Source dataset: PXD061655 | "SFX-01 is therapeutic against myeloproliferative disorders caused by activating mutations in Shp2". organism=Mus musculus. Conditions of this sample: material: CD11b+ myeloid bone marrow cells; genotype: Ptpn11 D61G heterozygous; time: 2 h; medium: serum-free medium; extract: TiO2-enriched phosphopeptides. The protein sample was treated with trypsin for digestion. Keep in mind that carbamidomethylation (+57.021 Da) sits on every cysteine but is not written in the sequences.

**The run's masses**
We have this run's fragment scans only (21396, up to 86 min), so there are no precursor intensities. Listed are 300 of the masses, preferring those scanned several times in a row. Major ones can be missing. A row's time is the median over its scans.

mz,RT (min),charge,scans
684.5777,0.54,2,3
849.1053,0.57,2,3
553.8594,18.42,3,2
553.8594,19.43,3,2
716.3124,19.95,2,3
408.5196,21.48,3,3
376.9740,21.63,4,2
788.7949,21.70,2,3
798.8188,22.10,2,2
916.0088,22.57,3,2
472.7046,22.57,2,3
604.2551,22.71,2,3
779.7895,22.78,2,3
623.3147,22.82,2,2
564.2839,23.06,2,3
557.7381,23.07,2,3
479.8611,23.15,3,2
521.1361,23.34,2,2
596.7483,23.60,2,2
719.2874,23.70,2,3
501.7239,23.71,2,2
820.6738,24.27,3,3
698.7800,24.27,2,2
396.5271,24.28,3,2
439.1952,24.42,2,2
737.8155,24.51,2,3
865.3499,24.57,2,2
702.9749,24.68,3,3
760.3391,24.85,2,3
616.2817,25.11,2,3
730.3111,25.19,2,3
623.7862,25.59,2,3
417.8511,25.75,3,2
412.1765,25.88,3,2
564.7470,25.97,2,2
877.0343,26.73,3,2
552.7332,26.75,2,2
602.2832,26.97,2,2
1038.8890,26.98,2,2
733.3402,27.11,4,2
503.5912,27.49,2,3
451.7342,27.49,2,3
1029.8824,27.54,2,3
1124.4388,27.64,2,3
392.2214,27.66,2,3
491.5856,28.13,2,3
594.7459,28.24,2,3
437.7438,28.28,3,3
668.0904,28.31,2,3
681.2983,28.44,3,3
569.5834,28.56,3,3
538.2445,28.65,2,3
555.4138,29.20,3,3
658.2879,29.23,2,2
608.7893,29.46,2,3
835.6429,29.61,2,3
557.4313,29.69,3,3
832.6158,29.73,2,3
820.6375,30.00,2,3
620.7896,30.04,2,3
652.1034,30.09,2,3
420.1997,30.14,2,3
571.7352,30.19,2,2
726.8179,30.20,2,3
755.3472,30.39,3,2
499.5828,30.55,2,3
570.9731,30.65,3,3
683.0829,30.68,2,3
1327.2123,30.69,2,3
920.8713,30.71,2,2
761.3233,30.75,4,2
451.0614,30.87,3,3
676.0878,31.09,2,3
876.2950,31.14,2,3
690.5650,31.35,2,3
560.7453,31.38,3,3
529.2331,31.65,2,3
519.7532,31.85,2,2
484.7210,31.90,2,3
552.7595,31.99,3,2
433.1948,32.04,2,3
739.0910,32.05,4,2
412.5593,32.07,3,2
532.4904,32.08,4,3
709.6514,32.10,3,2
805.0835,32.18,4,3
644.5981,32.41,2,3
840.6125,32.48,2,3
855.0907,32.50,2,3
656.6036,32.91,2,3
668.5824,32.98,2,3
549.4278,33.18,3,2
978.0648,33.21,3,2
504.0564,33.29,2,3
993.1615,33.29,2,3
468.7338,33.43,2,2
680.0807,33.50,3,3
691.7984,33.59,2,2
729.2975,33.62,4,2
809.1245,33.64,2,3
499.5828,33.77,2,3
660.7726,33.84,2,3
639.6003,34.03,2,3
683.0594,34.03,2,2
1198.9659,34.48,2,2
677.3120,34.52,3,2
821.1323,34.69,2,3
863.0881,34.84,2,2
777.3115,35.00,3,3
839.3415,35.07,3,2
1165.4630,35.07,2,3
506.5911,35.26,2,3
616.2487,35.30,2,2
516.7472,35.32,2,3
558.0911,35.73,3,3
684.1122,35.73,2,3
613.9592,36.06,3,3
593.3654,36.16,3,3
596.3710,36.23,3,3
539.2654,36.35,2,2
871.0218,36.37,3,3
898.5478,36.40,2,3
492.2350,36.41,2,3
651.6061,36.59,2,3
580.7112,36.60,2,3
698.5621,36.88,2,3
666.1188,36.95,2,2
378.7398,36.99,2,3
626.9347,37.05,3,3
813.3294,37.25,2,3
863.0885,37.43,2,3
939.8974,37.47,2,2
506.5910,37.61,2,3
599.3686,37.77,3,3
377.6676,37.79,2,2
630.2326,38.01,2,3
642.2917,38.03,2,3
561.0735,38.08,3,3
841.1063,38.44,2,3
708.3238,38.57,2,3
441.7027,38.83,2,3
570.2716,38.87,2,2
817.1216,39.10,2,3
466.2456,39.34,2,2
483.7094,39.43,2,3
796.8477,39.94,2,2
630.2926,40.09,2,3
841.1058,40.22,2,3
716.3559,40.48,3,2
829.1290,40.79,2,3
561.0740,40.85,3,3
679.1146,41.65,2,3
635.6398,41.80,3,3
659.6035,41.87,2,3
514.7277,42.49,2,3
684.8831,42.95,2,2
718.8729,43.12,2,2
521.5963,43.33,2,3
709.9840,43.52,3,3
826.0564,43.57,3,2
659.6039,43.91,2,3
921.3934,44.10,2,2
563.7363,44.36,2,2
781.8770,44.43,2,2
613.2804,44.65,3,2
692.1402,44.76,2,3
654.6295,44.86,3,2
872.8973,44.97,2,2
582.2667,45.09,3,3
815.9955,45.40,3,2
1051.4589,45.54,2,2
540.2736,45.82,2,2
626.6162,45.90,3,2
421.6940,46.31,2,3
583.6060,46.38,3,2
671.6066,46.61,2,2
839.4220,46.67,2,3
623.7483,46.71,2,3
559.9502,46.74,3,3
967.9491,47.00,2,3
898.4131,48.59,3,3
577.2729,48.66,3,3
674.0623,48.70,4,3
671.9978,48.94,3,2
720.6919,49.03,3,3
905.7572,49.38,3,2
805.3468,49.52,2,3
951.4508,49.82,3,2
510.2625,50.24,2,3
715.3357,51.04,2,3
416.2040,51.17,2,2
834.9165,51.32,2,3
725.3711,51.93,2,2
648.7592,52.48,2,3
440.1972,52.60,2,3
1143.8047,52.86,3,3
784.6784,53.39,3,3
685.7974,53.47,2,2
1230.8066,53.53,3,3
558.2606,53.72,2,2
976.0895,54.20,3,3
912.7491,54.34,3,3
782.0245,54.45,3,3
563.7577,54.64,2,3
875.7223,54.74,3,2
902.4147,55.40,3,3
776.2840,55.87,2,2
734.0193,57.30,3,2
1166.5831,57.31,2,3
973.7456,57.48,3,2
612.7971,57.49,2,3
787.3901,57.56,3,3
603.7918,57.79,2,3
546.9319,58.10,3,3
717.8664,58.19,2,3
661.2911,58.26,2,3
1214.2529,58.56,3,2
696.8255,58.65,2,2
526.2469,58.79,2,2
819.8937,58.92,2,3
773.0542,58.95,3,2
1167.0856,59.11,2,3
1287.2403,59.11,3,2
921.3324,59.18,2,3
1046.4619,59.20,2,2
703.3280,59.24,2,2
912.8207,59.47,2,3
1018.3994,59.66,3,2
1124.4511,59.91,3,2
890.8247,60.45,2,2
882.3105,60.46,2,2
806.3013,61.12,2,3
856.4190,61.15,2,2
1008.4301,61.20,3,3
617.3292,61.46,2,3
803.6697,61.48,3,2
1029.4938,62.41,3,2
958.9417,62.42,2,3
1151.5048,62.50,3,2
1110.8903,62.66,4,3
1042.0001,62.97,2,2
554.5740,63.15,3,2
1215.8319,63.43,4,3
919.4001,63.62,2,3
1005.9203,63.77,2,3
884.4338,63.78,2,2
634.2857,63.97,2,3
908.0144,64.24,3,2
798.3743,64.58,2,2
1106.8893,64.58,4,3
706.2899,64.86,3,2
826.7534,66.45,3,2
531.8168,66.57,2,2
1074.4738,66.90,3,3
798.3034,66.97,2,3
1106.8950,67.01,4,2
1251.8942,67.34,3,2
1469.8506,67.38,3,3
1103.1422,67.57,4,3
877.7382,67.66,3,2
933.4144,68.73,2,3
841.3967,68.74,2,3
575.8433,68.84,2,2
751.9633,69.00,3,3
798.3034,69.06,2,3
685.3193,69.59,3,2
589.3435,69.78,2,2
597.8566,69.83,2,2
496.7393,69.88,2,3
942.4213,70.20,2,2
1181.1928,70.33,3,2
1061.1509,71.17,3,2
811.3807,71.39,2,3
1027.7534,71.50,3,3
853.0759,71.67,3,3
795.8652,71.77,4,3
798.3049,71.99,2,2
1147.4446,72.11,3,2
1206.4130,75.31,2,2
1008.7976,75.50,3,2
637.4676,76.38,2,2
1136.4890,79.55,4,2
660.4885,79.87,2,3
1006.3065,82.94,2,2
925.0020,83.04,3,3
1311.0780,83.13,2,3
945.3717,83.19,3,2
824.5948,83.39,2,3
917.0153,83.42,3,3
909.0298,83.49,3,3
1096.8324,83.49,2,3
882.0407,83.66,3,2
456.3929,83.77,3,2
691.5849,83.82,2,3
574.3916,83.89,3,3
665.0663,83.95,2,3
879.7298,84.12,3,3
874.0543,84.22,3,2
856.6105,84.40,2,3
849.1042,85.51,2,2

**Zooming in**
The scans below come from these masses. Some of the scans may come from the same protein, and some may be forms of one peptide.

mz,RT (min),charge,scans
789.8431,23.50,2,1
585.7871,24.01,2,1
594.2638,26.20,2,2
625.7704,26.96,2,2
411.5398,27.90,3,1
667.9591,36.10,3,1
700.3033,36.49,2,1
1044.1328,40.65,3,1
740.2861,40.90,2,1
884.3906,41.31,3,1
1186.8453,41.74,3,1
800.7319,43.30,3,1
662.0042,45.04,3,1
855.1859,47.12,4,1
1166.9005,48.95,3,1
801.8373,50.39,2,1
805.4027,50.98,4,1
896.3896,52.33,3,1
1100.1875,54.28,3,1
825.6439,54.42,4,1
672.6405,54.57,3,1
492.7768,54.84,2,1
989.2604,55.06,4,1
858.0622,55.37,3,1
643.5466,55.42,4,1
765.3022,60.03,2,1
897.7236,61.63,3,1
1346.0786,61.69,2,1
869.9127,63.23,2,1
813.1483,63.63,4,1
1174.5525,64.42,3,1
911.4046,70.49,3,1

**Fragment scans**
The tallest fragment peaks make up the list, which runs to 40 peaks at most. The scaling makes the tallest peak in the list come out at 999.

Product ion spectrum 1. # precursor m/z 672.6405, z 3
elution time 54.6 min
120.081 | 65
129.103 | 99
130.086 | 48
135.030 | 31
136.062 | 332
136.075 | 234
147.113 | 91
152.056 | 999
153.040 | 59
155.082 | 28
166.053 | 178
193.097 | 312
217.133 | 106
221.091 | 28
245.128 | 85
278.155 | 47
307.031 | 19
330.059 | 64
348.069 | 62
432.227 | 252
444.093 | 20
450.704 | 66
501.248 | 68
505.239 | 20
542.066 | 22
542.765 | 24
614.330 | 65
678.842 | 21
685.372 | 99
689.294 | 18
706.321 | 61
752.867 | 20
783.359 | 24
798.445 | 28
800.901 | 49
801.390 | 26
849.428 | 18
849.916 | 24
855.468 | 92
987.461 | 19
Fragment matches: no assignments
Putative peptide: no reliable match

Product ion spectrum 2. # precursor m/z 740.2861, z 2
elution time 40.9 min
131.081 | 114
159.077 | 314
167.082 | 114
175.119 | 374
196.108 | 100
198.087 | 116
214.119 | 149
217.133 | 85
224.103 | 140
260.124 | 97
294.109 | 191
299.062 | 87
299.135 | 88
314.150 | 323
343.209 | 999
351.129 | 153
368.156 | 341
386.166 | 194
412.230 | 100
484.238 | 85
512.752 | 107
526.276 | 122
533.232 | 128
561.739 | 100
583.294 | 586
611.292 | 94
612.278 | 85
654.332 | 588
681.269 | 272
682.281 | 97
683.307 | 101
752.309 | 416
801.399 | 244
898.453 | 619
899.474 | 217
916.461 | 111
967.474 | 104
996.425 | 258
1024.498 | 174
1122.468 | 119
Fragment matches: 131.08 = a2+ | 159.08 = b2+ | 175.12 = y1+ | 260.12 = b3+ | 299.14 = b4-H2O+ | 343.21 = y3+ | 386.17 = b5-H3PO4+ | 412.23 = y4-H3PO4+ | 526.28 = y5-H3PO4+ | 533.23 = y10-H3PO4++ | 561.74 = y11-H3PO4++ | 583.29 = y6-H3PO4+ | 654.33 = y7-H3PO4+ | 681.27 = y6+ | 752.31 = y7+ | 801.40 = y8-H3PO4+ | 898.45 = y9-H3PO4+ | 996.43 = y9+ | 1122.47 = y11-H3PO4+
Putative peptide: TGTGS(+79.97)PFAGNS(+79.97)PAR (confidence 99%)

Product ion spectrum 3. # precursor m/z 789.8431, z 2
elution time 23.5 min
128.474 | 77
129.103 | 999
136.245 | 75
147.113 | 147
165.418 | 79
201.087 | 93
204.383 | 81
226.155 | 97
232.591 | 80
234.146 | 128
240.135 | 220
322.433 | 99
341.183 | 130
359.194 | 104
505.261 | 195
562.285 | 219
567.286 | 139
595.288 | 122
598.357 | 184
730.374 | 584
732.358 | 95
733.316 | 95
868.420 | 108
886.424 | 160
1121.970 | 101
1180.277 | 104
Fragment matches: 129.10 = y1-H2O+ | 147.11 = y1+ | 201.09 = b2+ | 234.15 = y2+ | 505.26 = y5+ | 562.29 = y6+ | 567.29 = a6+ | 595.29 = b6+ | 730.37 = y8+ | 886.42 = y10-H3PO4+
Putative peptide: AEGSLHSS(+79.97)PAGPSSSK (confidence 75%); alternatively AEGSLHS(+79.97)SPAGPSSSK (confidence 10%)
These differ only in where the modification sits.

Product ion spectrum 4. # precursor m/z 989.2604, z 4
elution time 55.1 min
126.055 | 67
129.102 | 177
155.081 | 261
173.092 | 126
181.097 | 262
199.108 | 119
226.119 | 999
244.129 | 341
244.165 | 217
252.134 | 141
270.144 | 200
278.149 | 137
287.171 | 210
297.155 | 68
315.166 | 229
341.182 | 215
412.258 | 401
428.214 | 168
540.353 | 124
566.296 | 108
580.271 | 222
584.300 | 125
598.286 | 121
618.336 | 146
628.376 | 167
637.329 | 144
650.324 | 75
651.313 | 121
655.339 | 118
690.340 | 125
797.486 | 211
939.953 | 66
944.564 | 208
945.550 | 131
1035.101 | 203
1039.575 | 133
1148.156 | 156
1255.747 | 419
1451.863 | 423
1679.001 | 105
Fragment matches: 129.10 = y1-H2O+ | 155.08 = b2-H2O+ | 173.09 = b2+ | 181.10 = PT-H2O internal | 199.11 = PT internal | 226.12 = b3-H2O+ | 244.13 = b3+ | 244.17 = y2+ | 252.13 = APT-H2O internal | 270.14 = APT internal | 287.17 = a4+ | 297.16 = b4-H2O+ | 315.17 = b4+ | 341.18 = TAAP internal | 412.26 = y4+ | 428.21 = PTAAS internal | 540.35 = y5+ | 566.30 = b7-H2O+ | 584.30 = b7+ | 618.34 = PGVHNL internal | 628.38 = y12++ | 637.33 = b8-H2O+ | 655.34 = b8+ | 797.49 = y8+ | 944.56 = y9+ | 1035.10 = y20++ | 1255.75 = y12+ | 1451.86 = y14+ | 1679.00 = y16+
Putative peptide: ATAAPTAASST(+79.97)PPPEGATPQPGVHNLPVPTLFGTVKPAPK picked at isotope +1 (confidence 40%); alternatively ATAAPTAASSTPPPEGAT(+79.97)PQPGVHNLPVPTLFGTVKPAPK picked at isotope +1 (confidence 30%); alternatively ATAAPTAASS(+79.97)TPPPEGATPQPGVHNLPVPTLFGTVKPAPK picked at isotope +1 (confidence 15%); alternatively ATAAPTAAS(+79.97)STPPPEGATPQPGVHNLPVPTLFGTVKPAPK picked at isotope +1 (confidence 5%)
These differ only in where the modification sits.

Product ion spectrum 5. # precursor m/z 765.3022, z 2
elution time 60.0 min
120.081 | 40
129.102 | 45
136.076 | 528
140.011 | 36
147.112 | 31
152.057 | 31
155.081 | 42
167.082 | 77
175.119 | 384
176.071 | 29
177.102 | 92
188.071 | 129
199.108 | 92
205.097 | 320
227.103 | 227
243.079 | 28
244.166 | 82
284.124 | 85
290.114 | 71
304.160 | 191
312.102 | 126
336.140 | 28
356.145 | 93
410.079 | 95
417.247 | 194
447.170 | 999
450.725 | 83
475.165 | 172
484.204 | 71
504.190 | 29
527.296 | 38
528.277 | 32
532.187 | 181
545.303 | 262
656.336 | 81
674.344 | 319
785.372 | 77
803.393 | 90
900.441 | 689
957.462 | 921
Fragment matches: 136.08 = immonium Y | 155.08 = GP internal | 175.12 = y1+ | 199.11 = PE-CO internal | 227.10 = PE internal | 243.08 = b2+ | 284.12 = GPE internal | 304.16 = y2+ | 312.10 = b3-H3PO4+ | 356.15 = PEE internal | 410.08 = b3+ | 417.25 = y3+ | 450.73 = y7++ | 475.17 = b4-H3PO4+ | 484.20 = PEEQ internal | 527.30 = y4-H2O+ | 528.28 = y4-NH3+ | 532.19 = b5-H3PO4+ | 545.30 = y4+ | 656.34 = y5-H2O+ | 674.34 = y5+ | 785.37 = y6-H2O+ | 803.39 = y6+ | 900.44 = y7+ | 957.46 = y8+
Putative peptide: (-17.03)-QMS(+79.97)YGPEEQLER (confidence 99%)

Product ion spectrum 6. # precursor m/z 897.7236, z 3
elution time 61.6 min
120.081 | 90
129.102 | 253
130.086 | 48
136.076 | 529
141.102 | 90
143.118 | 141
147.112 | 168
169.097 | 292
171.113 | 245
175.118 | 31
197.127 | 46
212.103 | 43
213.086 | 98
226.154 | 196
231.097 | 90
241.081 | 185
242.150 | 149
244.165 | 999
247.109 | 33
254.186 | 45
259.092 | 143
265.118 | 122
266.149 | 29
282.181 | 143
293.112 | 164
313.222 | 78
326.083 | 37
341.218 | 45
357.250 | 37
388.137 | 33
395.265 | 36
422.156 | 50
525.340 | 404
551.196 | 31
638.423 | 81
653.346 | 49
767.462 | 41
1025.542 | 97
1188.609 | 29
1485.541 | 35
Fragment matches: 129.10 = y1-H2O+ | 130.09 = y1-NH3+ | 136.08 = immonium Y | 141.10 = PA-CO internal | 143.12 = a2+ | 147.11 = y1+ | 169.10 = PA internal | 171.11 = b2+ | 213.09 = TE-H2O internal | 226.15 = y2-H2O+ | 231.10 = TE internal | 241.08 = EE-H2O internal | 242.15 = b3+ | 244.17 = y2+ | 259.09 = EE internal | 265.12 = EY-CO internal | 282.18 = LPA internal | 293.11 = EY internal | 313.22 = a4+ | 341.22 = b4+ | 357.25 = y3+ | 388.14 = EEE internal | 395.27 = LPAI internal | 422.16 = EYE internal | 525.34 = y5+ | 551.20 = EYEE internal | 638.42 = y6+ | 767.46 = y7+ | 1025.54 = y9+ | 1188.61 = y10+ | 1485.54 = b13-H2O+
Putative peptide: VAAVDDES(+79.97)DYQTEYEEELPAIPK (confidence 45%); alternatively VAAVDDESDY(+79.97)QTEYEEELPAIPK (confidence 35%); alternatively VAAVDDESDYQT(+79.97)EYEEELPAIPK (confidence 20%)
These differ only in where the modification sits.

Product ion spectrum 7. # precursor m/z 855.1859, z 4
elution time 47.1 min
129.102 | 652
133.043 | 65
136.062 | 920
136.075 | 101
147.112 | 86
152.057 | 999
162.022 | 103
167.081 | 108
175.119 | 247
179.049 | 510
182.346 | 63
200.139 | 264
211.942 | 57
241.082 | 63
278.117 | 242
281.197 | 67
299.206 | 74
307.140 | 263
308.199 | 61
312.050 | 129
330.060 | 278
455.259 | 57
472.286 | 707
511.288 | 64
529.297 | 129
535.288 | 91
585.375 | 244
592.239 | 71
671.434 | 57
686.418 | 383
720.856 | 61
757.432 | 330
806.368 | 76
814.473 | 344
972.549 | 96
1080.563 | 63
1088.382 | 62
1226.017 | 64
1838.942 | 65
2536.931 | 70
Fragment matches: 175.12 = y1+ | 200.14 = b2+ | 281.20 = b3-H2O+ | 299.21 = b3+ | 308.20 = PPL internal | 455.26 = y4-NH3+ | 472.29 = y4+ | 511.29 = b5-H2O+ | 529.30 = b5+ | 535.29 = y10-H2O++ | 585.38 = y5+ | 686.42 = y6+ | 814.47 = y7+ | 972.55 = y9+ | 1080.56 = y21++
Putative peptide: AKVETPPLSAS(+79.97)PPQQRPPGPGTGDSAQTLPSLR (confidence 70%); alternatively AKVETPPLS(+79.97)ASPPQQRPPGPGTGDSAQTLPSLR (confidence 15%)
These differ only in where the modification sits.

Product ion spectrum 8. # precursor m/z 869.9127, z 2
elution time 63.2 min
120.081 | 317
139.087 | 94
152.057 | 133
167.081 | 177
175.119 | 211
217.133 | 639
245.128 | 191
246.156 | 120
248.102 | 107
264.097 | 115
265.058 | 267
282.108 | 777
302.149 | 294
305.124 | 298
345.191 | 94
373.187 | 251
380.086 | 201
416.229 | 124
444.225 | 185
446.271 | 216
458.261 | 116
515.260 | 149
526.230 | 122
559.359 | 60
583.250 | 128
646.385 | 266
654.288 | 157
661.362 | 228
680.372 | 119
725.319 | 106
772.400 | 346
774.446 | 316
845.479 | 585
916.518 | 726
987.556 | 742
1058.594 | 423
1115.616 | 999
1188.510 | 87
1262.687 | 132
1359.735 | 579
Fragment matches: 120.08 = immonium F | 167.08 = b2-H3PO4+ | 175.12 = y1+ | 217.13 = PF-CO internal | 245.13 = PF internal | 246.16 = y2+ | 265.06 = b2+ | 282.11 = b3-H3PO4+ | 302.15 = PFG internal | 373.19 = PFGA internal | 380.09 = b3+ | 444.23 = PFGAA internal | 446.27 = y4+ | 515.26 = PFGAAA internal | 526.23 = b5-H3PO4+ | 559.36 = y5+ | 583.25 = b6-H3PO4+ | 646.39 = y6+ | 654.29 = b7-H3PO4+ | 680.37 = y14++ | 725.32 = b8-H3PO4+ | 774.45 = y7+ | 845.48 = y8+ | 916.52 = y9+ | 987.56 = y10+ | 1058.59 = y11+ | 1115.62 = y12+ | 1262.69 = y13+ | 1359.74 = y14+
Putative peptide: S(+79.97)PDPFGAAAAQSLSLAR (confidence 99%)

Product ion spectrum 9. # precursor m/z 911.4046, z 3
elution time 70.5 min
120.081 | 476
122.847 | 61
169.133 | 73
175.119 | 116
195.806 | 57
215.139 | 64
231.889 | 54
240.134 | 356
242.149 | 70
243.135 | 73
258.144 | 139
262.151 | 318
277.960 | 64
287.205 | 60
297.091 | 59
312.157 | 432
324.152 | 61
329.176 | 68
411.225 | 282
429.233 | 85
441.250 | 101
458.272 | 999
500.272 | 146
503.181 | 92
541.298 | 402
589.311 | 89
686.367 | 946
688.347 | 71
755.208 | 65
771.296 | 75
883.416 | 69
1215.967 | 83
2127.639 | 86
Fragment matches: 120.08 = immonium F | 175.12 = y1+ | 240.13 = b3-H2O+ | 242.15 = LQ internal | 258.14 = b3+ | 262.15 = y2+ | 441.25 = y4-NH3+ | 458.27 = y4+ | 589.31 = y5+ | 686.37 = y6+
Putative peptide: ASVLQMDSSIFLDDDS(+79.97)NQPMPVSR (confidence 75%); alternatively ASVLQMDSS(+79.97)IFLDDDSNQPMPVSR (confidence 5%); alternatively ASVLQMDS(+79.97)SIFLDDDSNQPMPVSR (confidence 5%)
These differ only in where the modification sits.

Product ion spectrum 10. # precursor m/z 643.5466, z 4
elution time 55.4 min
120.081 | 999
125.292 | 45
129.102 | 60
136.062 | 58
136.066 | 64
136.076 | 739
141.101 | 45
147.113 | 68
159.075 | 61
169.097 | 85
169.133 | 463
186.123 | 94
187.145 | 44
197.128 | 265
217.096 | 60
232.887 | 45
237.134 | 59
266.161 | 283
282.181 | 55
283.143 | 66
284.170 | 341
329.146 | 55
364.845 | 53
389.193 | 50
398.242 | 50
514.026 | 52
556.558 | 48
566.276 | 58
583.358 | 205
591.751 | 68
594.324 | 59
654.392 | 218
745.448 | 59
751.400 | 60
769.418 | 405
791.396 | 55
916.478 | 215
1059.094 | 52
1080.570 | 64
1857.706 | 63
Fragment matches: 120.08 = immonium F | 129.10 = y1-H2O+ | 136.08 = immonium Y | 141.10 = PA-CO internal | 147.11 = y1+ | 159.08 = AS internal | 169.10 = PA internal | 169.13 = a2+ | 197.13 = b2+ | 237.13 = VH internal | 266.16 = y2-H2O+ | 282.18 = PAL internal | 284.17 = y2+ | 583.36 = y5+ | 654.39 = y6+ | 769.42 = y7+ | 916.48 = y8+
Putative peptide: VPPTDS(+79.97)RPNS(+79.97)PALYFDASLVHK (confidence 55%); alternatively VPPT(+79.97)DSRPNS(+79.97)PALYFDASLVHK (confidence 25%); alternatively none of these (confidence 20%)
These differ only in where the modification sits.

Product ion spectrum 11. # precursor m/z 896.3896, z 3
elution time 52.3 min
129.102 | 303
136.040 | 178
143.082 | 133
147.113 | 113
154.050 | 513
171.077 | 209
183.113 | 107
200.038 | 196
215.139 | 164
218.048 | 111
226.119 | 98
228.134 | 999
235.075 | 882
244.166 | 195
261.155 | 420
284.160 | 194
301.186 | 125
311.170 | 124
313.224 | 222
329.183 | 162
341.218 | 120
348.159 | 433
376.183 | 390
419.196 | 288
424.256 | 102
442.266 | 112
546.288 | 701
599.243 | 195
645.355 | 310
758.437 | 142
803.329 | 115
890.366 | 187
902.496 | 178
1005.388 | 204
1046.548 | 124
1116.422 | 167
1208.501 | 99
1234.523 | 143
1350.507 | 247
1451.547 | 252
Fragment matches: 129.10 = y1-H2O+ | 147.11 = y1+ | 171.08 = b2-CH4SO+ | 235.08 = b2+ | 261.16 = y2+ | 284.16 = b3-CH4SO+ | 348.16 = b3+ | 376.18 = y3+ | 419.20 = b4+ | 546.29 = y5+ | 645.36 = y6+ | 758.44 = y7+ | 902.50 = y9+ | 1046.55 = y11+ | 1208.50 = b11+
Putative peptide: SM(+15.99)LAIS(+79.97)GHLDSDDDSGSGSLVGIDNK picked at isotope +1 (confidence 65%); alternatively SM(+15.99)LAISGHLDS(+79.97)DDDSGSGSLVGIDNK picked at isotope +1 (confidence 15%); alternatively SM(+15.99)LAISGHLDSDDDS(+79.97)GSGSLVGIDNK picked at isotope +1 (confidence 5%)
These differ only in where the modification sits.

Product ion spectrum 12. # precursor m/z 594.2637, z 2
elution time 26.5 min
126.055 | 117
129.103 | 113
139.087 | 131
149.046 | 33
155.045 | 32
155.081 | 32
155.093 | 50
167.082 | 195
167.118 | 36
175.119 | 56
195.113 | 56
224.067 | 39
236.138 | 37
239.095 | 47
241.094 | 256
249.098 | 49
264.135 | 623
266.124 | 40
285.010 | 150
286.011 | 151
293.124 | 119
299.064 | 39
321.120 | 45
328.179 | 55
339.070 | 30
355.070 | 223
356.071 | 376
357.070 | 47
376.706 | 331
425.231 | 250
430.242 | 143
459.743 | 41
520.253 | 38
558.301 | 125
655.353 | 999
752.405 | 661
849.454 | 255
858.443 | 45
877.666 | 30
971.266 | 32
Fragment matches: 155.05 = b2-NH3+ | 155.08 = PG internal | 167.12 = PP-CO internal | 175.12 = y1+ | 195.11 = PP internal | 241.09 = b3-H3PO4+ | 328.18 = y7++ | 339.07 = b3+ | 376.71 = y8++ | 425.23 = y9++ | 430.24 = y4+ | 459.74 = y10-H3PO4++ | 558.30 = y6+ | 655.35 = y7+ | 752.41 = y8+ | 849.45 = y9+
Putative peptide: NGS(+79.97)PPPGAPASR (confidence 99%)

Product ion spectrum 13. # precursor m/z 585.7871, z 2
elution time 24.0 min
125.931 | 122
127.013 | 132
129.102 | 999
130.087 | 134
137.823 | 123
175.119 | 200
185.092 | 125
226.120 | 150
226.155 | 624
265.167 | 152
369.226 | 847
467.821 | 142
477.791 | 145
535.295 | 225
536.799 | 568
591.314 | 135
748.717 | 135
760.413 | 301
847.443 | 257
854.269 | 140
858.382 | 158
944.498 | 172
Fragment matches: 175.12 = y1+ | 185.09 = PS internal | 226.12 = PQ internal | 226.16 = b2+ | 369.23 = y3+ | 535.30 = y5-H3PO4+ | 536.80 = parent-H3PO4++ | 760.41 = y7-H3PO4+ | 847.44 = y8-H3PO4+ | 858.38 = y7+ | 944.50 = y9-H3PO4+
Putative peptide: KPSPQPS(+79.97)PPR (confidence 99%)

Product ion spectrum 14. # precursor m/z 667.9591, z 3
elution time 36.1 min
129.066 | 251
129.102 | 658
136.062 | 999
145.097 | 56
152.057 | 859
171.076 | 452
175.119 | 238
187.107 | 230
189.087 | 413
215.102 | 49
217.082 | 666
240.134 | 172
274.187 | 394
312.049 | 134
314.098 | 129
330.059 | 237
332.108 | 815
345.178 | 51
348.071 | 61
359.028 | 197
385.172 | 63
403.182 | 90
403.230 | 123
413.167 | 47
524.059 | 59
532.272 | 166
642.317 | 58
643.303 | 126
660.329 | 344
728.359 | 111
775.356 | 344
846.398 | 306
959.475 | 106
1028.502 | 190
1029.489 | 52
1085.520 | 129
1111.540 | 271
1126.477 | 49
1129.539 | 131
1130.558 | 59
Fragment matches: 175.12 = y1+ | 187.11 = VS internal | 189.09 = a2+ | 215.10 = DV internal | 217.08 = b2+ | 274.19 = y2+ | 314.10 = b3-H2O+ | 332.11 = b3+ | 345.18 = SEK internal | 403.23 = y3+ | 413.17 = b4-H2O+ | 532.27 = y4+ | 642.32 = y5-H2O+ | 643.30 = y5-NH3+ | 660.33 = y5+ | 846.40 = y7+ | 959.48 = y8+ | 1028.50 = y9-H3PO4+ | 1126.48 = y9+ | 1129.54 = b11-H3PO4+
Putative peptide: TDDVSEKTS(+79.97)LADQEEVR (confidence 98%)

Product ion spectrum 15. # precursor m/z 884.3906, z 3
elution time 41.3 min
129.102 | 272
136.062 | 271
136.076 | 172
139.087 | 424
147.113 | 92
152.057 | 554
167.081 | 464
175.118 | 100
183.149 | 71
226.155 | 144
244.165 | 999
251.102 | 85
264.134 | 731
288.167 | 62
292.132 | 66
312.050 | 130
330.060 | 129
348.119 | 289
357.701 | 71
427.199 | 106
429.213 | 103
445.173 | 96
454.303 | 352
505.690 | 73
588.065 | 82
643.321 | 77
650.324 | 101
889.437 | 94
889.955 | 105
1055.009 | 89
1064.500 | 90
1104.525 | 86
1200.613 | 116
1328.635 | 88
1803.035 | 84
Fragment matches: 129.10 = y1-H2O+ | 136.08 = immonium Y | 147.11 = y1+ | 226.16 = y2-H2O+ | 244.17 = y2+ | 251.10 = a2+ | 348.12 = b3-H3PO4+ | 429.21 = PPYA internal | 445.17 = b4-H3PO4+ | 454.30 = y4+ | 889.44 = y16++ | 1055.01 = y19++ | 1200.61 = y11+
Putative peptide: DYS(+79.97)PPYAPSHQQYSSSHNAPLPK (confidence 90%)

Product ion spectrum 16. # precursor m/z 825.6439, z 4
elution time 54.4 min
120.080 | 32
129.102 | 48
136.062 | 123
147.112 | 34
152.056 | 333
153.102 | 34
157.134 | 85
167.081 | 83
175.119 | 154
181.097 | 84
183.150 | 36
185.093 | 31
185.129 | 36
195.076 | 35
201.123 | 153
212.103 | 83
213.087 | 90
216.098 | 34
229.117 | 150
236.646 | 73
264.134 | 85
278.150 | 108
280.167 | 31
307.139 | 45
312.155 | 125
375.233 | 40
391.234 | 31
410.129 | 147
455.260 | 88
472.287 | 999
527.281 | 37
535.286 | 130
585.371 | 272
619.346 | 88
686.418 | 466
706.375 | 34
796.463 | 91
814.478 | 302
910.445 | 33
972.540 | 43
Fragment matches: 167.08 = PS-H2O internal | 175.12 = y1+ | 185.09 = PS internal | 201.12 = a2+ | 212.10 = GPG internal | 216.10 = GTG internal | 229.12 = b2+ | 236.65 = y4++ | 312.16 = b3-H3PO4+ | 375.23 = y3+ | 410.13 = b3+ | 455.26 = y4-NH3+ | 472.29 = y4+ | 535.29 = y10-H2O++ | 585.37 = y5+ | 619.35 = b6-H3PO4+ | 686.42 = y6+ | 706.38 = b7-H3PO4+ | 796.46 = y7-H2O+ | 814.48 = y7+ | 972.54 = y9+
Putative peptide: VET(+79.97)PPLSAS(+79.97)PPQQRPPGPGTGDSAQTLPSLR picked at isotope +1 (confidence 65%); alternatively VET(+79.97)PPLSASPPQQRPPGPGT(+79.97)GDSAQTLPSLR picked at isotope +1 (confidence 15%); alternatively none of these (confidence 20%)
These differ only in where the modification sits.

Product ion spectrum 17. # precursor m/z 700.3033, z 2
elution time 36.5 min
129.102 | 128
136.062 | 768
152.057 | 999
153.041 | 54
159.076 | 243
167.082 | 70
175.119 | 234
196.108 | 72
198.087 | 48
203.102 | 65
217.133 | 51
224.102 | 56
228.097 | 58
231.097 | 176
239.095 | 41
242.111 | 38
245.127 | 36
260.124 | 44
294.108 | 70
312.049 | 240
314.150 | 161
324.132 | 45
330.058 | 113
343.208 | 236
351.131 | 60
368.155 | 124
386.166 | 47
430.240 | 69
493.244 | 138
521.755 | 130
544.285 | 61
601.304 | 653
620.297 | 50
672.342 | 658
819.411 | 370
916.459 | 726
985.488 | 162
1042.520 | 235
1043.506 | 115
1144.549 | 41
Compared with scan 2, this peptide measures about 79.97 Da lighter. Shared peaks include that scan's b2+, b3+, y1+ and y3+. Moved by the same mass: that scan's y6+ to 601.30, y7+ to 672.34, y9+ to 916.46.
Fragment matches: 159.08 = b2+ | 175.12 = y1+ | 217.13 = PF-CO internal | 242.11 = b3-H2O+ | 245.13 = PF internal | 260.12 = b3+ | 343.21 = y3+ | 386.17 = b5-H3PO4+ | 430.24 = y4+ | 493.24 = y10-H3PO4++ | 521.76 = y11-H3PO4++ | 544.29 = y5+ | 601.30 = y6+ | 672.34 = y7+ | 819.41 = y8+ | 916.46 = y9+ | 985.49 = y10-H3PO4+
Putative peptide: TGTGS(+79.97)PFAGNSPAR (confidence 99%)

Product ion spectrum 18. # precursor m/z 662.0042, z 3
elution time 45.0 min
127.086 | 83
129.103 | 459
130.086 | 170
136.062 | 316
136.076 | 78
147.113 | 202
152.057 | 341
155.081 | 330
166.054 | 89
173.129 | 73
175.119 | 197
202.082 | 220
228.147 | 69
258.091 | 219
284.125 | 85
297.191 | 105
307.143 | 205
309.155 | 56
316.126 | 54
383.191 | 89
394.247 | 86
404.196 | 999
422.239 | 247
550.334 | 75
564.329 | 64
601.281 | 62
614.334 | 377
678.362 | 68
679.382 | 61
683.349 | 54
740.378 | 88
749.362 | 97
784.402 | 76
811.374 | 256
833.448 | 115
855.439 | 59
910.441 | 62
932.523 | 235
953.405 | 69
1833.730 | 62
Fragment matches: 127.09 = a2+ | 129.10 = y1-H2O+ | 130.09 = y1-NH3+ | 147.11 = y1+ | 155.08 = b2+ | 258.09 = PC internal | 284.13 = PGE internal | 307.14 = y2+ | 309.16 = b4+ | 383.19 = PGEV internal | 394.25 = a5+ | 404.20 = y3+ | 422.24 = b5+ | 550.33 = b6+ | 614.33 = y5+ | 683.35 = y6-H3PO4+ | 784.40 = y7-H3PO4+ | 833.45 = b9+ | 855.44 = y8-H3PO4+ | 910.44 = b18-H2O++ | 932.52 = b10+
Putative peptide: PGPGIKPGEVVATS(+79.97)PLPCK (confidence 95%)

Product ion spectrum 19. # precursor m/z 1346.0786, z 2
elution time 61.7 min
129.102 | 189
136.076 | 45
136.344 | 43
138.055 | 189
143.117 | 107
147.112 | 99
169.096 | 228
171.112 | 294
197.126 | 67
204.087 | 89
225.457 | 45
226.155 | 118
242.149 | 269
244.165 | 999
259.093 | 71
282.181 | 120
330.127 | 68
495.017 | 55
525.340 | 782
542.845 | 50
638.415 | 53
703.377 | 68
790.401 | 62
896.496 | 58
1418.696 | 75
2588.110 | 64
Fragment matches: 129.10 = y1-H2O+ | 136.08 = immonium Y | 143.12 = a2+ | 147.11 = y1+ | 169.10 = PA internal | 171.11 = b2+ | 226.16 = y2-H2O+ | 242.15 = b3+ | 244.17 = y2+ | 259.09 = EE internal | 282.18 = LPA internal | 330.13 = VDD internal | 525.34 = y5+ | 638.42 = y6+ | 896.50 = y8+ | 1418.70 = y12+
Putative peptide: VAAVDDES(+79.97)DYQTEYEEELPAIPK (confidence 75%); alternatively VAAVDDESDY(+79.97)QTEYEEELPAIPK (confidence 10%); alternatively none of these (confidence 15%)
These differ only in where the modification sits.

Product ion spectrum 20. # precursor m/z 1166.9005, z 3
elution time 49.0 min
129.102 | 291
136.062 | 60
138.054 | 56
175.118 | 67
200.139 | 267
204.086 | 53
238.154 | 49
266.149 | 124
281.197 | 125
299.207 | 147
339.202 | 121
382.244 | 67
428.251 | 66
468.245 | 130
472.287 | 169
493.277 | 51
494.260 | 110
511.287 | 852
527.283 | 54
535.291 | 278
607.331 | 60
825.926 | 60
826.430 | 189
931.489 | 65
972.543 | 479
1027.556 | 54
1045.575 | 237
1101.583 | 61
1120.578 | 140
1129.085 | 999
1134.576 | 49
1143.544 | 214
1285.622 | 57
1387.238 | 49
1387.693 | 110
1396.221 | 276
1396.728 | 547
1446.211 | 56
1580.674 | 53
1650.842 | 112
Fragment matches: 175.12 = y1+ | 200.14 = b2+ | 281.20 = b3-H2O+ | 299.21 = b3+ | 428.25 = b4+ | 472.29 = y4+ | 511.29 = b5-H3PO4+ | 607.33 = PPQQR internal | 825.93 = y17++ | 826.43 = y17++ M+1 | 972.54 = y9+ | 1120.58 = y22-NH3++ | 1129.09 = y22++ | 1143.54 = b11-H3PO4+ | 1387.69 = y27-H2O++ | 1396.22 = y28-H3PO4++ | 1396.73 = y28-H3PO4++ M+1 | 1650.84 = y17+
Putative peptide: AKVET(+79.97)PPLSAS(+79.97)PPQQRPPGPGTGDSAQTLPSLR picked at isotope +1 (confidence 75%); alternatively AKVET(+79.97)PPLS(+79.97)ASPPQQRPPGPGTGDSAQTLPSLR picked at isotope +1 (confidence 10%); alternatively AKVETPPLS(+79.97)AS(+79.97)PPQQRPPGPGTGDSAQTLPSLR picked at isotope +1 (confidence 5%)
These differ only in where the modification sits.

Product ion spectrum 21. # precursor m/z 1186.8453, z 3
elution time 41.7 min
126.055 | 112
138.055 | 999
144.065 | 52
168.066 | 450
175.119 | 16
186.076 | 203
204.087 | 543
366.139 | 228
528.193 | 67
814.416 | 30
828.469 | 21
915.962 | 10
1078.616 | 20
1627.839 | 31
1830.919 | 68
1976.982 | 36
Fragment matches: no assignments
Putative peptide: not identified

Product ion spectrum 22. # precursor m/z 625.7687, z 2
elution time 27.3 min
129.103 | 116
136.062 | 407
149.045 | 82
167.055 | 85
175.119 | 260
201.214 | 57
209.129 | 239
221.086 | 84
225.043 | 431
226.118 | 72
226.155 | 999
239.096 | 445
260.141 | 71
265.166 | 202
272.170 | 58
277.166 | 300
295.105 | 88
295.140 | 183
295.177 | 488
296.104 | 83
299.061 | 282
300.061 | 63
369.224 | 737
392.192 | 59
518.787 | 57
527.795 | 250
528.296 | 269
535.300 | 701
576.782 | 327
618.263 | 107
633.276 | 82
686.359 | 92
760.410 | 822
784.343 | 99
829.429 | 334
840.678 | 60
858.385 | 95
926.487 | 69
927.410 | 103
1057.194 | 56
Relative to scan 13, the neutral mass is about 79.96 Da heavier. The peaks in common include that scan's b2+, y1+, y3+ and y7+.
Fragment matches: 175.12 = y1+ | 209.13 = b2-NH3+ | 226.12 = PQ internal | 226.16 = b2+ | 272.17 = y2+ | 295.18 = b3-H3PO4+ | 369.22 = y3+ | 535.30 = y5-H3PO4+ | 576.78 = parent-H3PO4++ | 618.26 = b5+ | 633.28 = y5+ | 760.41 = y7-H3PO4+ | 784.34 = b7-H3PO4+ | 858.39 = y7+ | 927.41 = y8-H3PO4+
Putative peptide: KPS(+79.97)PQPS(+79.97)PPR (confidence 99%)

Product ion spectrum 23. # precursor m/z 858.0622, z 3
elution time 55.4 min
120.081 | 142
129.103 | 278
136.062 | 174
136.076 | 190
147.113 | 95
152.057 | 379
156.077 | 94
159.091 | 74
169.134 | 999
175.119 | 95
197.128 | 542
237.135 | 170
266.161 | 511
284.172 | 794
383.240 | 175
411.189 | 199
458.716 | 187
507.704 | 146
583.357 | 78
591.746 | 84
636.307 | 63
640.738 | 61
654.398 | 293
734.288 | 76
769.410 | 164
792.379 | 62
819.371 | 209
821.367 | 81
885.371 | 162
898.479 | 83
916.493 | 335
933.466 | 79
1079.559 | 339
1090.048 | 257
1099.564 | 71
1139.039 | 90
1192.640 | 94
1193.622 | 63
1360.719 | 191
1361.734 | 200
Fragment matches: 120.08 = immonium F | 129.10 = y1-H2O+ | 136.08 = immonium Y | 147.11 = y1+ | 169.13 = a2+ | 197.13 = b2+ | 237.14 = VH internal | 266.16 = y2-H2O+ | 284.17 = y2+ | 383.24 = y3+ | 411.19 = PPTD internal | 583.36 = y5+ | 654.40 = y6+ | 734.29 = PPTDS(+79.97)R internal | 769.41 = y7+ | 898.48 = y8-H2O+ | 916.49 = y8+ | 1079.56 = y9+ | 1139.04 = y20-H3PO4++ | 1192.64 = y10+ | 1360.72 = y12+
Putative peptide: VPPTDS(+79.97)RPNS(+79.97)PALYFDASLVHK picked at isotope +1 (confidence 60%); alternatively VPPT(+79.97)DSRPNS(+79.97)PALYFDASLVHK picked at isotope +1 (confidence 35%)
These differ only in where the modification sits.

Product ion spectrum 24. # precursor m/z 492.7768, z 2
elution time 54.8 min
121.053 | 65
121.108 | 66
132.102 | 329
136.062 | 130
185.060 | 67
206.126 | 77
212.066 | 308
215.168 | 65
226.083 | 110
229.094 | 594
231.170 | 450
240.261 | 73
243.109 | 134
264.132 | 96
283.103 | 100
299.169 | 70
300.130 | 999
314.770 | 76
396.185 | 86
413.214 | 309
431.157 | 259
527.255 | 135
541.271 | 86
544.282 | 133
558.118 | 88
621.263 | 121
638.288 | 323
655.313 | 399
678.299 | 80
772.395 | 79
Fragment matches: 132.10 = y1+ | 212.07 = b2-NH3+ | 229.09 = b2+ | 231.17 = y2+ | 243.11 = NQ internal | 283.10 = b3-NH3+ | 299.17 = NAL internal | 300.13 = b3+ | 396.19 = b4-NH3+ | 413.21 = b4+ | 527.26 = b5+ | 638.29 = b6-NH3+ | 655.31 = b6+
Putative peptide: NNALNQVVL (confidence 99%)

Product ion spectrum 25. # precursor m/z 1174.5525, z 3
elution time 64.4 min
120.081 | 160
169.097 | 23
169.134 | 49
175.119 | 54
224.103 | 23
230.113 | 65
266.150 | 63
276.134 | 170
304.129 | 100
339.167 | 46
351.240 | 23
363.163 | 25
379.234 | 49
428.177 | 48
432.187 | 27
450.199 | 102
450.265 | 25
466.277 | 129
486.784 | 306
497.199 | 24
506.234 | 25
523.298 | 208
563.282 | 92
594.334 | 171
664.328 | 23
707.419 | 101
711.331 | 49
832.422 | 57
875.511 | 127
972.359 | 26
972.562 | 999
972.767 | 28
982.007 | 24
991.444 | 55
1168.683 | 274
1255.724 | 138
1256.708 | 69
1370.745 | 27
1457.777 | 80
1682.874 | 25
Fragment matches: 120.08 = immonium F | 169.10 = PA internal | 175.12 = y1+ | 266.15 = PPA internal | 276.13 = FQ internal | 304.13 = b3-H2O+ | 363.16 = SFQ internal | 379.23 = PPAL internal | 428.18 = PGASD internal | 432.19 = b4-H2O+ | 450.20 = b4+ | 466.28 = y4+ | 486.78 = y10++ | 523.30 = y5+ | 563.28 = b5+ | 594.33 = y6+ | 664.33 = b6+ | 707.42 = y7+ | 832.42 = b8-H2O+ | 875.51 = y9+ | 972.56 = y10+ | 982.01 = y22-H3PO4++ | 1168.68 = y12+ | 1255.72 = y13+ | 1370.75 = y14+ | 1457.78 = y15+ | 1682.87 = y18+
Putative peptide: SSFQITSVTTDYEGPGS(+79.97)PGASDSPVPPALAGPPPR picked at isotope +2 (confidence 75%); alternatively SSFQITS(+79.97)VTTDYEGPGSPGASDSPVPPALAGPPPR picked at isotope +2 (confidence 10%); alternatively none of these (confidence 15%)
These differ only in where the modification sits.

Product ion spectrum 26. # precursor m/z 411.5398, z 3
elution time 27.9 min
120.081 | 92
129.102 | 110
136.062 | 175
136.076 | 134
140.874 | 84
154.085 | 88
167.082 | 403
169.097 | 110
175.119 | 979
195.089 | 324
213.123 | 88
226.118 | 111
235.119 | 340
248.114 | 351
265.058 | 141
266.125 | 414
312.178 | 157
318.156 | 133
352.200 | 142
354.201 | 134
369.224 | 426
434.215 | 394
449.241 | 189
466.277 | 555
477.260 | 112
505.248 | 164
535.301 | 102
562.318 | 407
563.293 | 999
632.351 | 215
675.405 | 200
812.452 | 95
Fragment matches: 175.12 = y1+ | 226.12 = b3-H3PO4+ | 312.18 = y2+ | 449.24 = y3+ | 562.32 = y4+ | 675.41 = y5+
Putative peptide: AAT(+79.97)PHLLHHR (confidence 99%)

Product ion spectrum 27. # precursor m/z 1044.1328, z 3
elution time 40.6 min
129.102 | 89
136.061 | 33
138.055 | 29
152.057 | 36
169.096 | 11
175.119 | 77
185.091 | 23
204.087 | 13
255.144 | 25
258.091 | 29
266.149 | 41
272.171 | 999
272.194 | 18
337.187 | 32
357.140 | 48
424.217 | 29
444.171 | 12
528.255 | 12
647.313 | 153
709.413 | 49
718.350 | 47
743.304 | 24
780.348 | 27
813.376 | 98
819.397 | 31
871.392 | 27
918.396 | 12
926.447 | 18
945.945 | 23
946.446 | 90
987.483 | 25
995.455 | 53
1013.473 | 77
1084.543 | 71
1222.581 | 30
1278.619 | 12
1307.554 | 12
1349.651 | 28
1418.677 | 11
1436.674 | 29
Fragment matches: 169.10 = PA internal | 175.12 = y1+ | 185.09 = SP internal | 255.14 = y2-NH3+ | 258.09 = PC internal | 266.15 = PPA internal | 272.17 = y2+ | 337.19 = PPAA internal | 357.14 = PSGD internal | 424.22 = PPAAS internal | 444.17 = PSGDS internal | 528.26 = b5+ | 647.31 = y5+ | 718.35 = y6+ | 819.40 = y7+ | 926.45 = b9+ | 987.48 = y9+ | 995.46 = b10-H2O+ | 1013.47 = b10+ | 1084.54 = y10+ | 1278.62 = b13+ | 1349.65 = b14+ | 1418.68 = b15-H2O+ | 1436.67 = b15+
Putative peptide: AAKPCPTEASPPAASPSGDSS(+79.97)PPATAPYDPR (confidence 60%); alternatively AAKPCPTEASPPAASPSGDS(+79.97)SPPATAPYDPR (confidence 15%); alternatively AAKPCPTEASPPAASPS(+79.97)GDSSPPATAPYDPR (confidence 10%); alternatively AAKPCPTEASPPAAS(+79.97)PSGDSSPPATAPYDPR (confidence 5%)
These differ only in where the modification sits.

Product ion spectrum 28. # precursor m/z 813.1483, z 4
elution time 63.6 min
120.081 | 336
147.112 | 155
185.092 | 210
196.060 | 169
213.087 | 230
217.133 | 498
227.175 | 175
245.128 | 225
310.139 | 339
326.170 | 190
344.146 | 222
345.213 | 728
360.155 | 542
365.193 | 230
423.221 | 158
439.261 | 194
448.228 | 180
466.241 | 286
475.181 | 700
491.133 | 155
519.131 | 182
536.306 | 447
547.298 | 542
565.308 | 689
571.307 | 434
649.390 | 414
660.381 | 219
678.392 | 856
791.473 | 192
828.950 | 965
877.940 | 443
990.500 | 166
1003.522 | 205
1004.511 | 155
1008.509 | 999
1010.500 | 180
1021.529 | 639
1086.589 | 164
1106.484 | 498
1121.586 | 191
Fragment matches: 120.08 = immonium F | 147.11 = y1+ | 185.09 = DP-CO internal | 213.09 = DP internal | 217.13 = PF-CO internal | 227.18 = IL internal | 245.13 = PF internal | 310.14 = DPP internal | 326.17 = PDL internal | 344.15 = LDD internal | 345.21 = y3+ | 360.16 = DPF internal | 365.19 = b3+ | 423.22 = PPDL internal | 448.23 = b4-H2O+ | 466.24 = b4+ | 475.18 = DDPF internal | 536.31 = PPDLL internal | 547.30 = b5-H2O+ | 565.31 = b5+ | 571.31 = y5+ | 649.39 = PPDLLI internal | 660.38 = b6-H2O+ | 678.39 = b6+ | 791.47 = b7+ | 828.95 = y15-H3PO4++ | 877.94 = y15++ | 1003.52 = b9-H2O+ | 1004.51 = b9-NH3+ | 1008.51 = y9-H3PO4+ | 1021.53 = b9+ | 1106.48 = y9+ | 1121.59 = y10-H3PO4+
Putative peptide: INHTVILDDPFDDPPDLLIPDRS(+79.97)PEPTK (confidence 90%)

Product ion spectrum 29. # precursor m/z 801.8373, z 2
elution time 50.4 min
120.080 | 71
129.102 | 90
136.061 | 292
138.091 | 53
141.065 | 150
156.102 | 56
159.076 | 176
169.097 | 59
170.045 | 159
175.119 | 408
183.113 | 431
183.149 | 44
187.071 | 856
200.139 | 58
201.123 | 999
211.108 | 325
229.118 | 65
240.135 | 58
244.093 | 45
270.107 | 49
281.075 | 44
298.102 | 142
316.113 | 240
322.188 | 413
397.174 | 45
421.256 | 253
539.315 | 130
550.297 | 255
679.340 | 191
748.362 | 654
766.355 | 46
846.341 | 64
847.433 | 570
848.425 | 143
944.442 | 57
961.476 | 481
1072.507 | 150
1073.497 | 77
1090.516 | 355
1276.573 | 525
Fragment matches: 120.08 = immonium F | 159.08 = GE-CO internal | 175.12 = y1+ | 187.07 = GE internal | 201.12 = a2+ | 211.11 = b2-H2O+ | 229.12 = b2+ | 244.09 = EN internal | 298.10 = GEE-H2O internal | 316.11 = GEE internal | 322.19 = y2+ | 397.17 = b4-H2O+ | 421.26 = y3+ | 550.30 = y4+ | 679.34 = y5+ | 748.36 = y6-H3PO4+ | 846.34 = y6+ | 847.43 = y7-H3PO4+ | 961.48 = y8-H3PO4+ | 1090.52 = y9-H3PO4+ | 1276.57 = y11-H3PO4+
Putative peptide: EVGEENVS(+79.97)EEVFR (confidence 99%)

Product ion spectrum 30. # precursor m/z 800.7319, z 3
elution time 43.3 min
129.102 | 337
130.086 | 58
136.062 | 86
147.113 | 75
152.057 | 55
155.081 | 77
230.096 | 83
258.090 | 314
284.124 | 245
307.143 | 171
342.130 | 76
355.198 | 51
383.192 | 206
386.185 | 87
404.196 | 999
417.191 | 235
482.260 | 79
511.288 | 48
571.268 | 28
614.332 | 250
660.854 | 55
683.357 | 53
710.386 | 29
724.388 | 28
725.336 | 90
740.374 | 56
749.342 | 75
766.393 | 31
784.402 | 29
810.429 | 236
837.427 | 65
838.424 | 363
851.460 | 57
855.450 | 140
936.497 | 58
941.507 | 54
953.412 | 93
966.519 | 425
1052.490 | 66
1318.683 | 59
Compared with scan 18, this peptide measures about 416.18 Da heavier. Shared peaks include scan 18's y1+, y2+, y3+ and y5+. Shifted by that mass: scan 18's b2+ to 571.27 (b5+ here), b4+ to 725.34 (b7+ here), b5+ to 838.42 (b8+ here), b6+ to 966.52 (b9+ here).
Fragment matches: 129.10 = y1-H2O+ | 130.09 = y1-NH3+ | 147.11 = y1+ | 155.08 = PG internal | 230.10 = PC-CO internal | 258.09 = PC internal | 284.12 = PGE internal | 307.14 = y2+ | 383.19 = PGEV internal | 386.19 = y3-H2O+ | 404.20 = y3+ | 417.19 = b3+ | 482.26 = PGEVV internal | 571.27 = b5+ | 614.33 = y5+ | 683.36 = y6-H3PO4+ | 724.39 = b14++ | 725.34 = b7+ | 784.40 = y7-H3PO4+ | 810.43 = b16++ | 838.42 = b8+ | 953.41 = y8+ | 966.52 = b9+ | 1052.49 = y9+
Putative peptide: MERPGPGIKPGEVVATS(+79.97)PLPCK (confidence 99%)

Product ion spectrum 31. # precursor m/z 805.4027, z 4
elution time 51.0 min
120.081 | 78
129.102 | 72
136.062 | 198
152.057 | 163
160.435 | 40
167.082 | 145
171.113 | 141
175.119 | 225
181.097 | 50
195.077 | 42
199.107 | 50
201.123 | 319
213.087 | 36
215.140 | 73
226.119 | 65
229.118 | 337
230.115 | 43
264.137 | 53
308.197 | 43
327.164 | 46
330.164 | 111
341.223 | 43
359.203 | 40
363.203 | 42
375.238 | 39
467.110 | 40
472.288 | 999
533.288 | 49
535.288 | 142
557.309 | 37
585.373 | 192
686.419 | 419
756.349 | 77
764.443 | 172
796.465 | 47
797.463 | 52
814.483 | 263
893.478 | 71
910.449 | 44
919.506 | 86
Fragment matches: 171.11 = TP-CO internal | 175.12 = y1+ | 181.10 = TP-H2O internal | 199.11 = TP internal | 201.12 = a2+ | 215.14 = TL internal | 226.12 = PQ internal | 229.12 = b2+ | 230.12 = QT internal | 308.20 = PPL internal | 330.16 = b3+ | 375.24 = y3+ | 472.29 = y4+ | 535.29 = y10-H2O++ | 585.37 = y5+ | 686.42 = y6+ | 796.47 = y7-H2O+ | 814.48 = y7+ | 910.45 = b17++
Putative peptide: VETPPLSAS(+79.97)PPQQRPPGPGTGDSAQTLPSLR (confidence 60%); alternatively VETPPLS(+79.97)ASPPQQRPPGPGTGDSAQTLPSLR (confidence 10%); alternatively VETPPLSASPPQQRPPGPGTGDS(+79.97)AQTLPSLR (confidence 10%); alternatively none of these (confidence 20%)
These differ only in where the modification sits.

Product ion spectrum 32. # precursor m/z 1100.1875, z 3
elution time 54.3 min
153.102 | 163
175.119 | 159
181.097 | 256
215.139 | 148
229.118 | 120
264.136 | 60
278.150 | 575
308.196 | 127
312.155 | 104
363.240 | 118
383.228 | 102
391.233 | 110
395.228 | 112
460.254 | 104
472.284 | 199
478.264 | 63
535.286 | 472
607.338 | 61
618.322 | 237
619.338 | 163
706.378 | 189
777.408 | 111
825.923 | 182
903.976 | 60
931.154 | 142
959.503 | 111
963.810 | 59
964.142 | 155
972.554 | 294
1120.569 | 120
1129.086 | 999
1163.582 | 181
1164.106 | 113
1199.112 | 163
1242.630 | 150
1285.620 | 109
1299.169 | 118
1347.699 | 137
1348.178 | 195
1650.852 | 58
Fragment matches: 175.12 = y1+ | 215.14 = TL internal | 229.12 = b2+ | 308.20 = PPL internal | 312.16 = b3-H3PO4+ | 395.23 = PPLS internal | 472.28 = y4+ | 478.26 = y9-NH3++ | 535.29 = y10-H2O++ | 619.34 = b6-H3PO4+ | 706.38 = b7-H3PO4+ | 777.41 = y16++ | 825.92 = y17++ | 903.98 = y18++ | 959.50 = y19-NH3++ | 963.81 = y28+++ | 964.14 = y28+++ M+1 | 972.55 = y9+ | 1120.57 = y22-NH3++ | 1129.09 = y22++ | 1163.58 = y23-H3PO4++ | 1199.11 = y24-H3PO4++ | 1242.63 = y25-H3PO4++ | 1285.62 = y13-NH3+ | 1299.17 = y26-H3PO4++ | 1347.70 = y27-H3PO4++ | 1348.18 = y26++ | 1650.85 = y17+
Putative peptide: VET(+79.97)PPLSAS(+79.97)PPQQRPPGPGTGDSAQTLPSLR (confidence 90%)

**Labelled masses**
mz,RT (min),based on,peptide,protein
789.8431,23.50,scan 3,AEGSLHSS(+79.97)PAGPSSSK (site uncertain),Zc3h4
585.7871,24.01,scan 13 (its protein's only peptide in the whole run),KPSPQPS(+79.97)PPR,Ccnk (rests on one peptide)
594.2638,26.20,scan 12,NGS(+79.97)PPPGAPASR,Tsc22d4
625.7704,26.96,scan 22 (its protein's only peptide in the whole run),KPS(+79.97)PQPS(+79.97)PPR,Ccnk (rests on one peptide)
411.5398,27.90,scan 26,AAT(+79.97)PHLLHHR,Zc3h4
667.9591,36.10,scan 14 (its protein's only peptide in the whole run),TDDVSEKTS(+79.97)LADQEEVR,Atp8a1 (rests on one peptide)
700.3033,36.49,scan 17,TGTGS(+79.97)PFAGNSPAR,Zc3h4
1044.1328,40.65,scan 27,AAKPCPTEASPPAASPSGDSS(+79.97)PPATAPYDPR (site uncertain),Zc3h4
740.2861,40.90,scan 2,TGTGS(+79.97)PFAGNS(+79.97)PAR,Zc3h4
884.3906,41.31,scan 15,DYS(+79.97)PPYAPSHQQYSSSHNAPLPK,Zc3h4
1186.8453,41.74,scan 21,unknown,-
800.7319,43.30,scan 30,MERPGPGIKPGEVVATS(+79.97)PLPCK,Isyna1
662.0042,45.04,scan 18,PGPGIKPGEVVATS(+79.97)PLPCK,Isyna1
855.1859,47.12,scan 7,AKVETPPLSAS(+79.97)PPQQRPPGPGTGDSAQTLPSLR (site uncertain),Tsc22d4
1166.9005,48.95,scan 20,AKVET(+79.97)PPLSAS(+79.97)PPQQRPPGPGTGDSAQTLPSLR picked at isotope +1 (site uncertain),Tsc22d4
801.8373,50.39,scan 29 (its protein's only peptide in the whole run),EVGEENVS(+79.97)EEVFR,Hrc (rests on one peptide)
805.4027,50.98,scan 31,VETPPLSAS(+79.97)PPQQRPPGPGTGDSAQTLPSLR (site uncertain),Tsc22d4
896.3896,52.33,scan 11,SM(+15.99)LAIS(+79.97)GHLDSDDDSGSGSLVGIDNK picked at isotope +1 (site uncertain),Tsc22d4
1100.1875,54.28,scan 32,VET(+79.97)PPLSAS(+79.97)PPQQRPPGPGTGDSAQTLPSLR,Tsc22d4
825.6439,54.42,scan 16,VET(+79.97)PPLSAS(+79.97)PPQQRPPGPGTGDSAQTLPSLR picked at isotope +1 (uncertain),"Tsc22d4, if the peptide is right"
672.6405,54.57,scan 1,unknown,-
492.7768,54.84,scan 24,NNALNQVVL,Spcs3
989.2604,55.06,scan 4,ATAAPTAASST(+79.97)PPPEGATPQPGVHNLPVPTLFGTVKPAPK picked at isotope +1 (site uncertain),Zc3h4
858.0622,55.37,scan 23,VPPTDS(+79.97)RPNS(+79.97)PALYFDASLVHK picked at isotope +1 (site uncertain),Tsc22d4
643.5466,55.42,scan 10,VPPTDS(+79.97)RPNS(+79.97)PALYFDASLVHK (uncertain),"Tsc22d4, if the peptide is right"
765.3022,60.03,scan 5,(-17.03)-QMS(+79.97)YGPEEQLER,Pnpla7
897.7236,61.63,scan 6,VAAVDDES(+79.97)DYQTEYEEELPAIPK (site uncertain),Pnpla7
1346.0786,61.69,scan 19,VAAVDDES(+79.97)DYQTEYEEELPAIPK (site uncertain),Pnpla7
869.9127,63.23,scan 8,S(+79.97)PDPFGAAAAQSLSLAR,Tsc22d4
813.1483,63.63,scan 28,INHTVILDDPFDDPPDLLIPDRS(+79.97)PEPTK,Ppil4
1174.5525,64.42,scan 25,SSFQITSVTTDYEGPGS(+79.97)PGASDSPVPPALAGPPPR picked at isotope +2 (site uncertain),Tsc22d4
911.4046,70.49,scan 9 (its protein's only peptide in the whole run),ASVLQMDSSIFLDDDS(+79.97)NQPMPVSR (site uncertain),UPF0688 protein C1orf174 homolog (Q80WR5) (rests on one peptide)

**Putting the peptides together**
- Scans 2, 3, 4, 15, 17, 26 and 27: 6 peptides of Zinc finger CCCH domain-containing protein 4 (Zc3h4, Q6ZPZ3). These scans cover residues 38-47, 157-179, 910-925, 1095-1125 and 1226-1279 of its 1304 residues.
- Scans 5, 6 and 19: 2 peptides of Patatin-like phospholipase domain-containing protein 7 (Pnpla7, A2AJ88). These scans cover residues 339-350 and 1273-1295 of its 1352 residues.
- Scans 7, 8, 11, 12, 20, 23, 25, 31 and 32: 7 peptides of TSC22 domain family protein 4 (Tsc22d4, Q9EQN3). These scans cover residues 8-42, 60-71, 179-211 and 249-313 of its 387 residues. Scans 10 and 16 may belong here too.
- Scans 18 and 30: 2 peptides of Inositol-3-phosphate synthase 1 (Isyna1, Q9JHU9). These scans cover residues 508-529 of its 557 residues.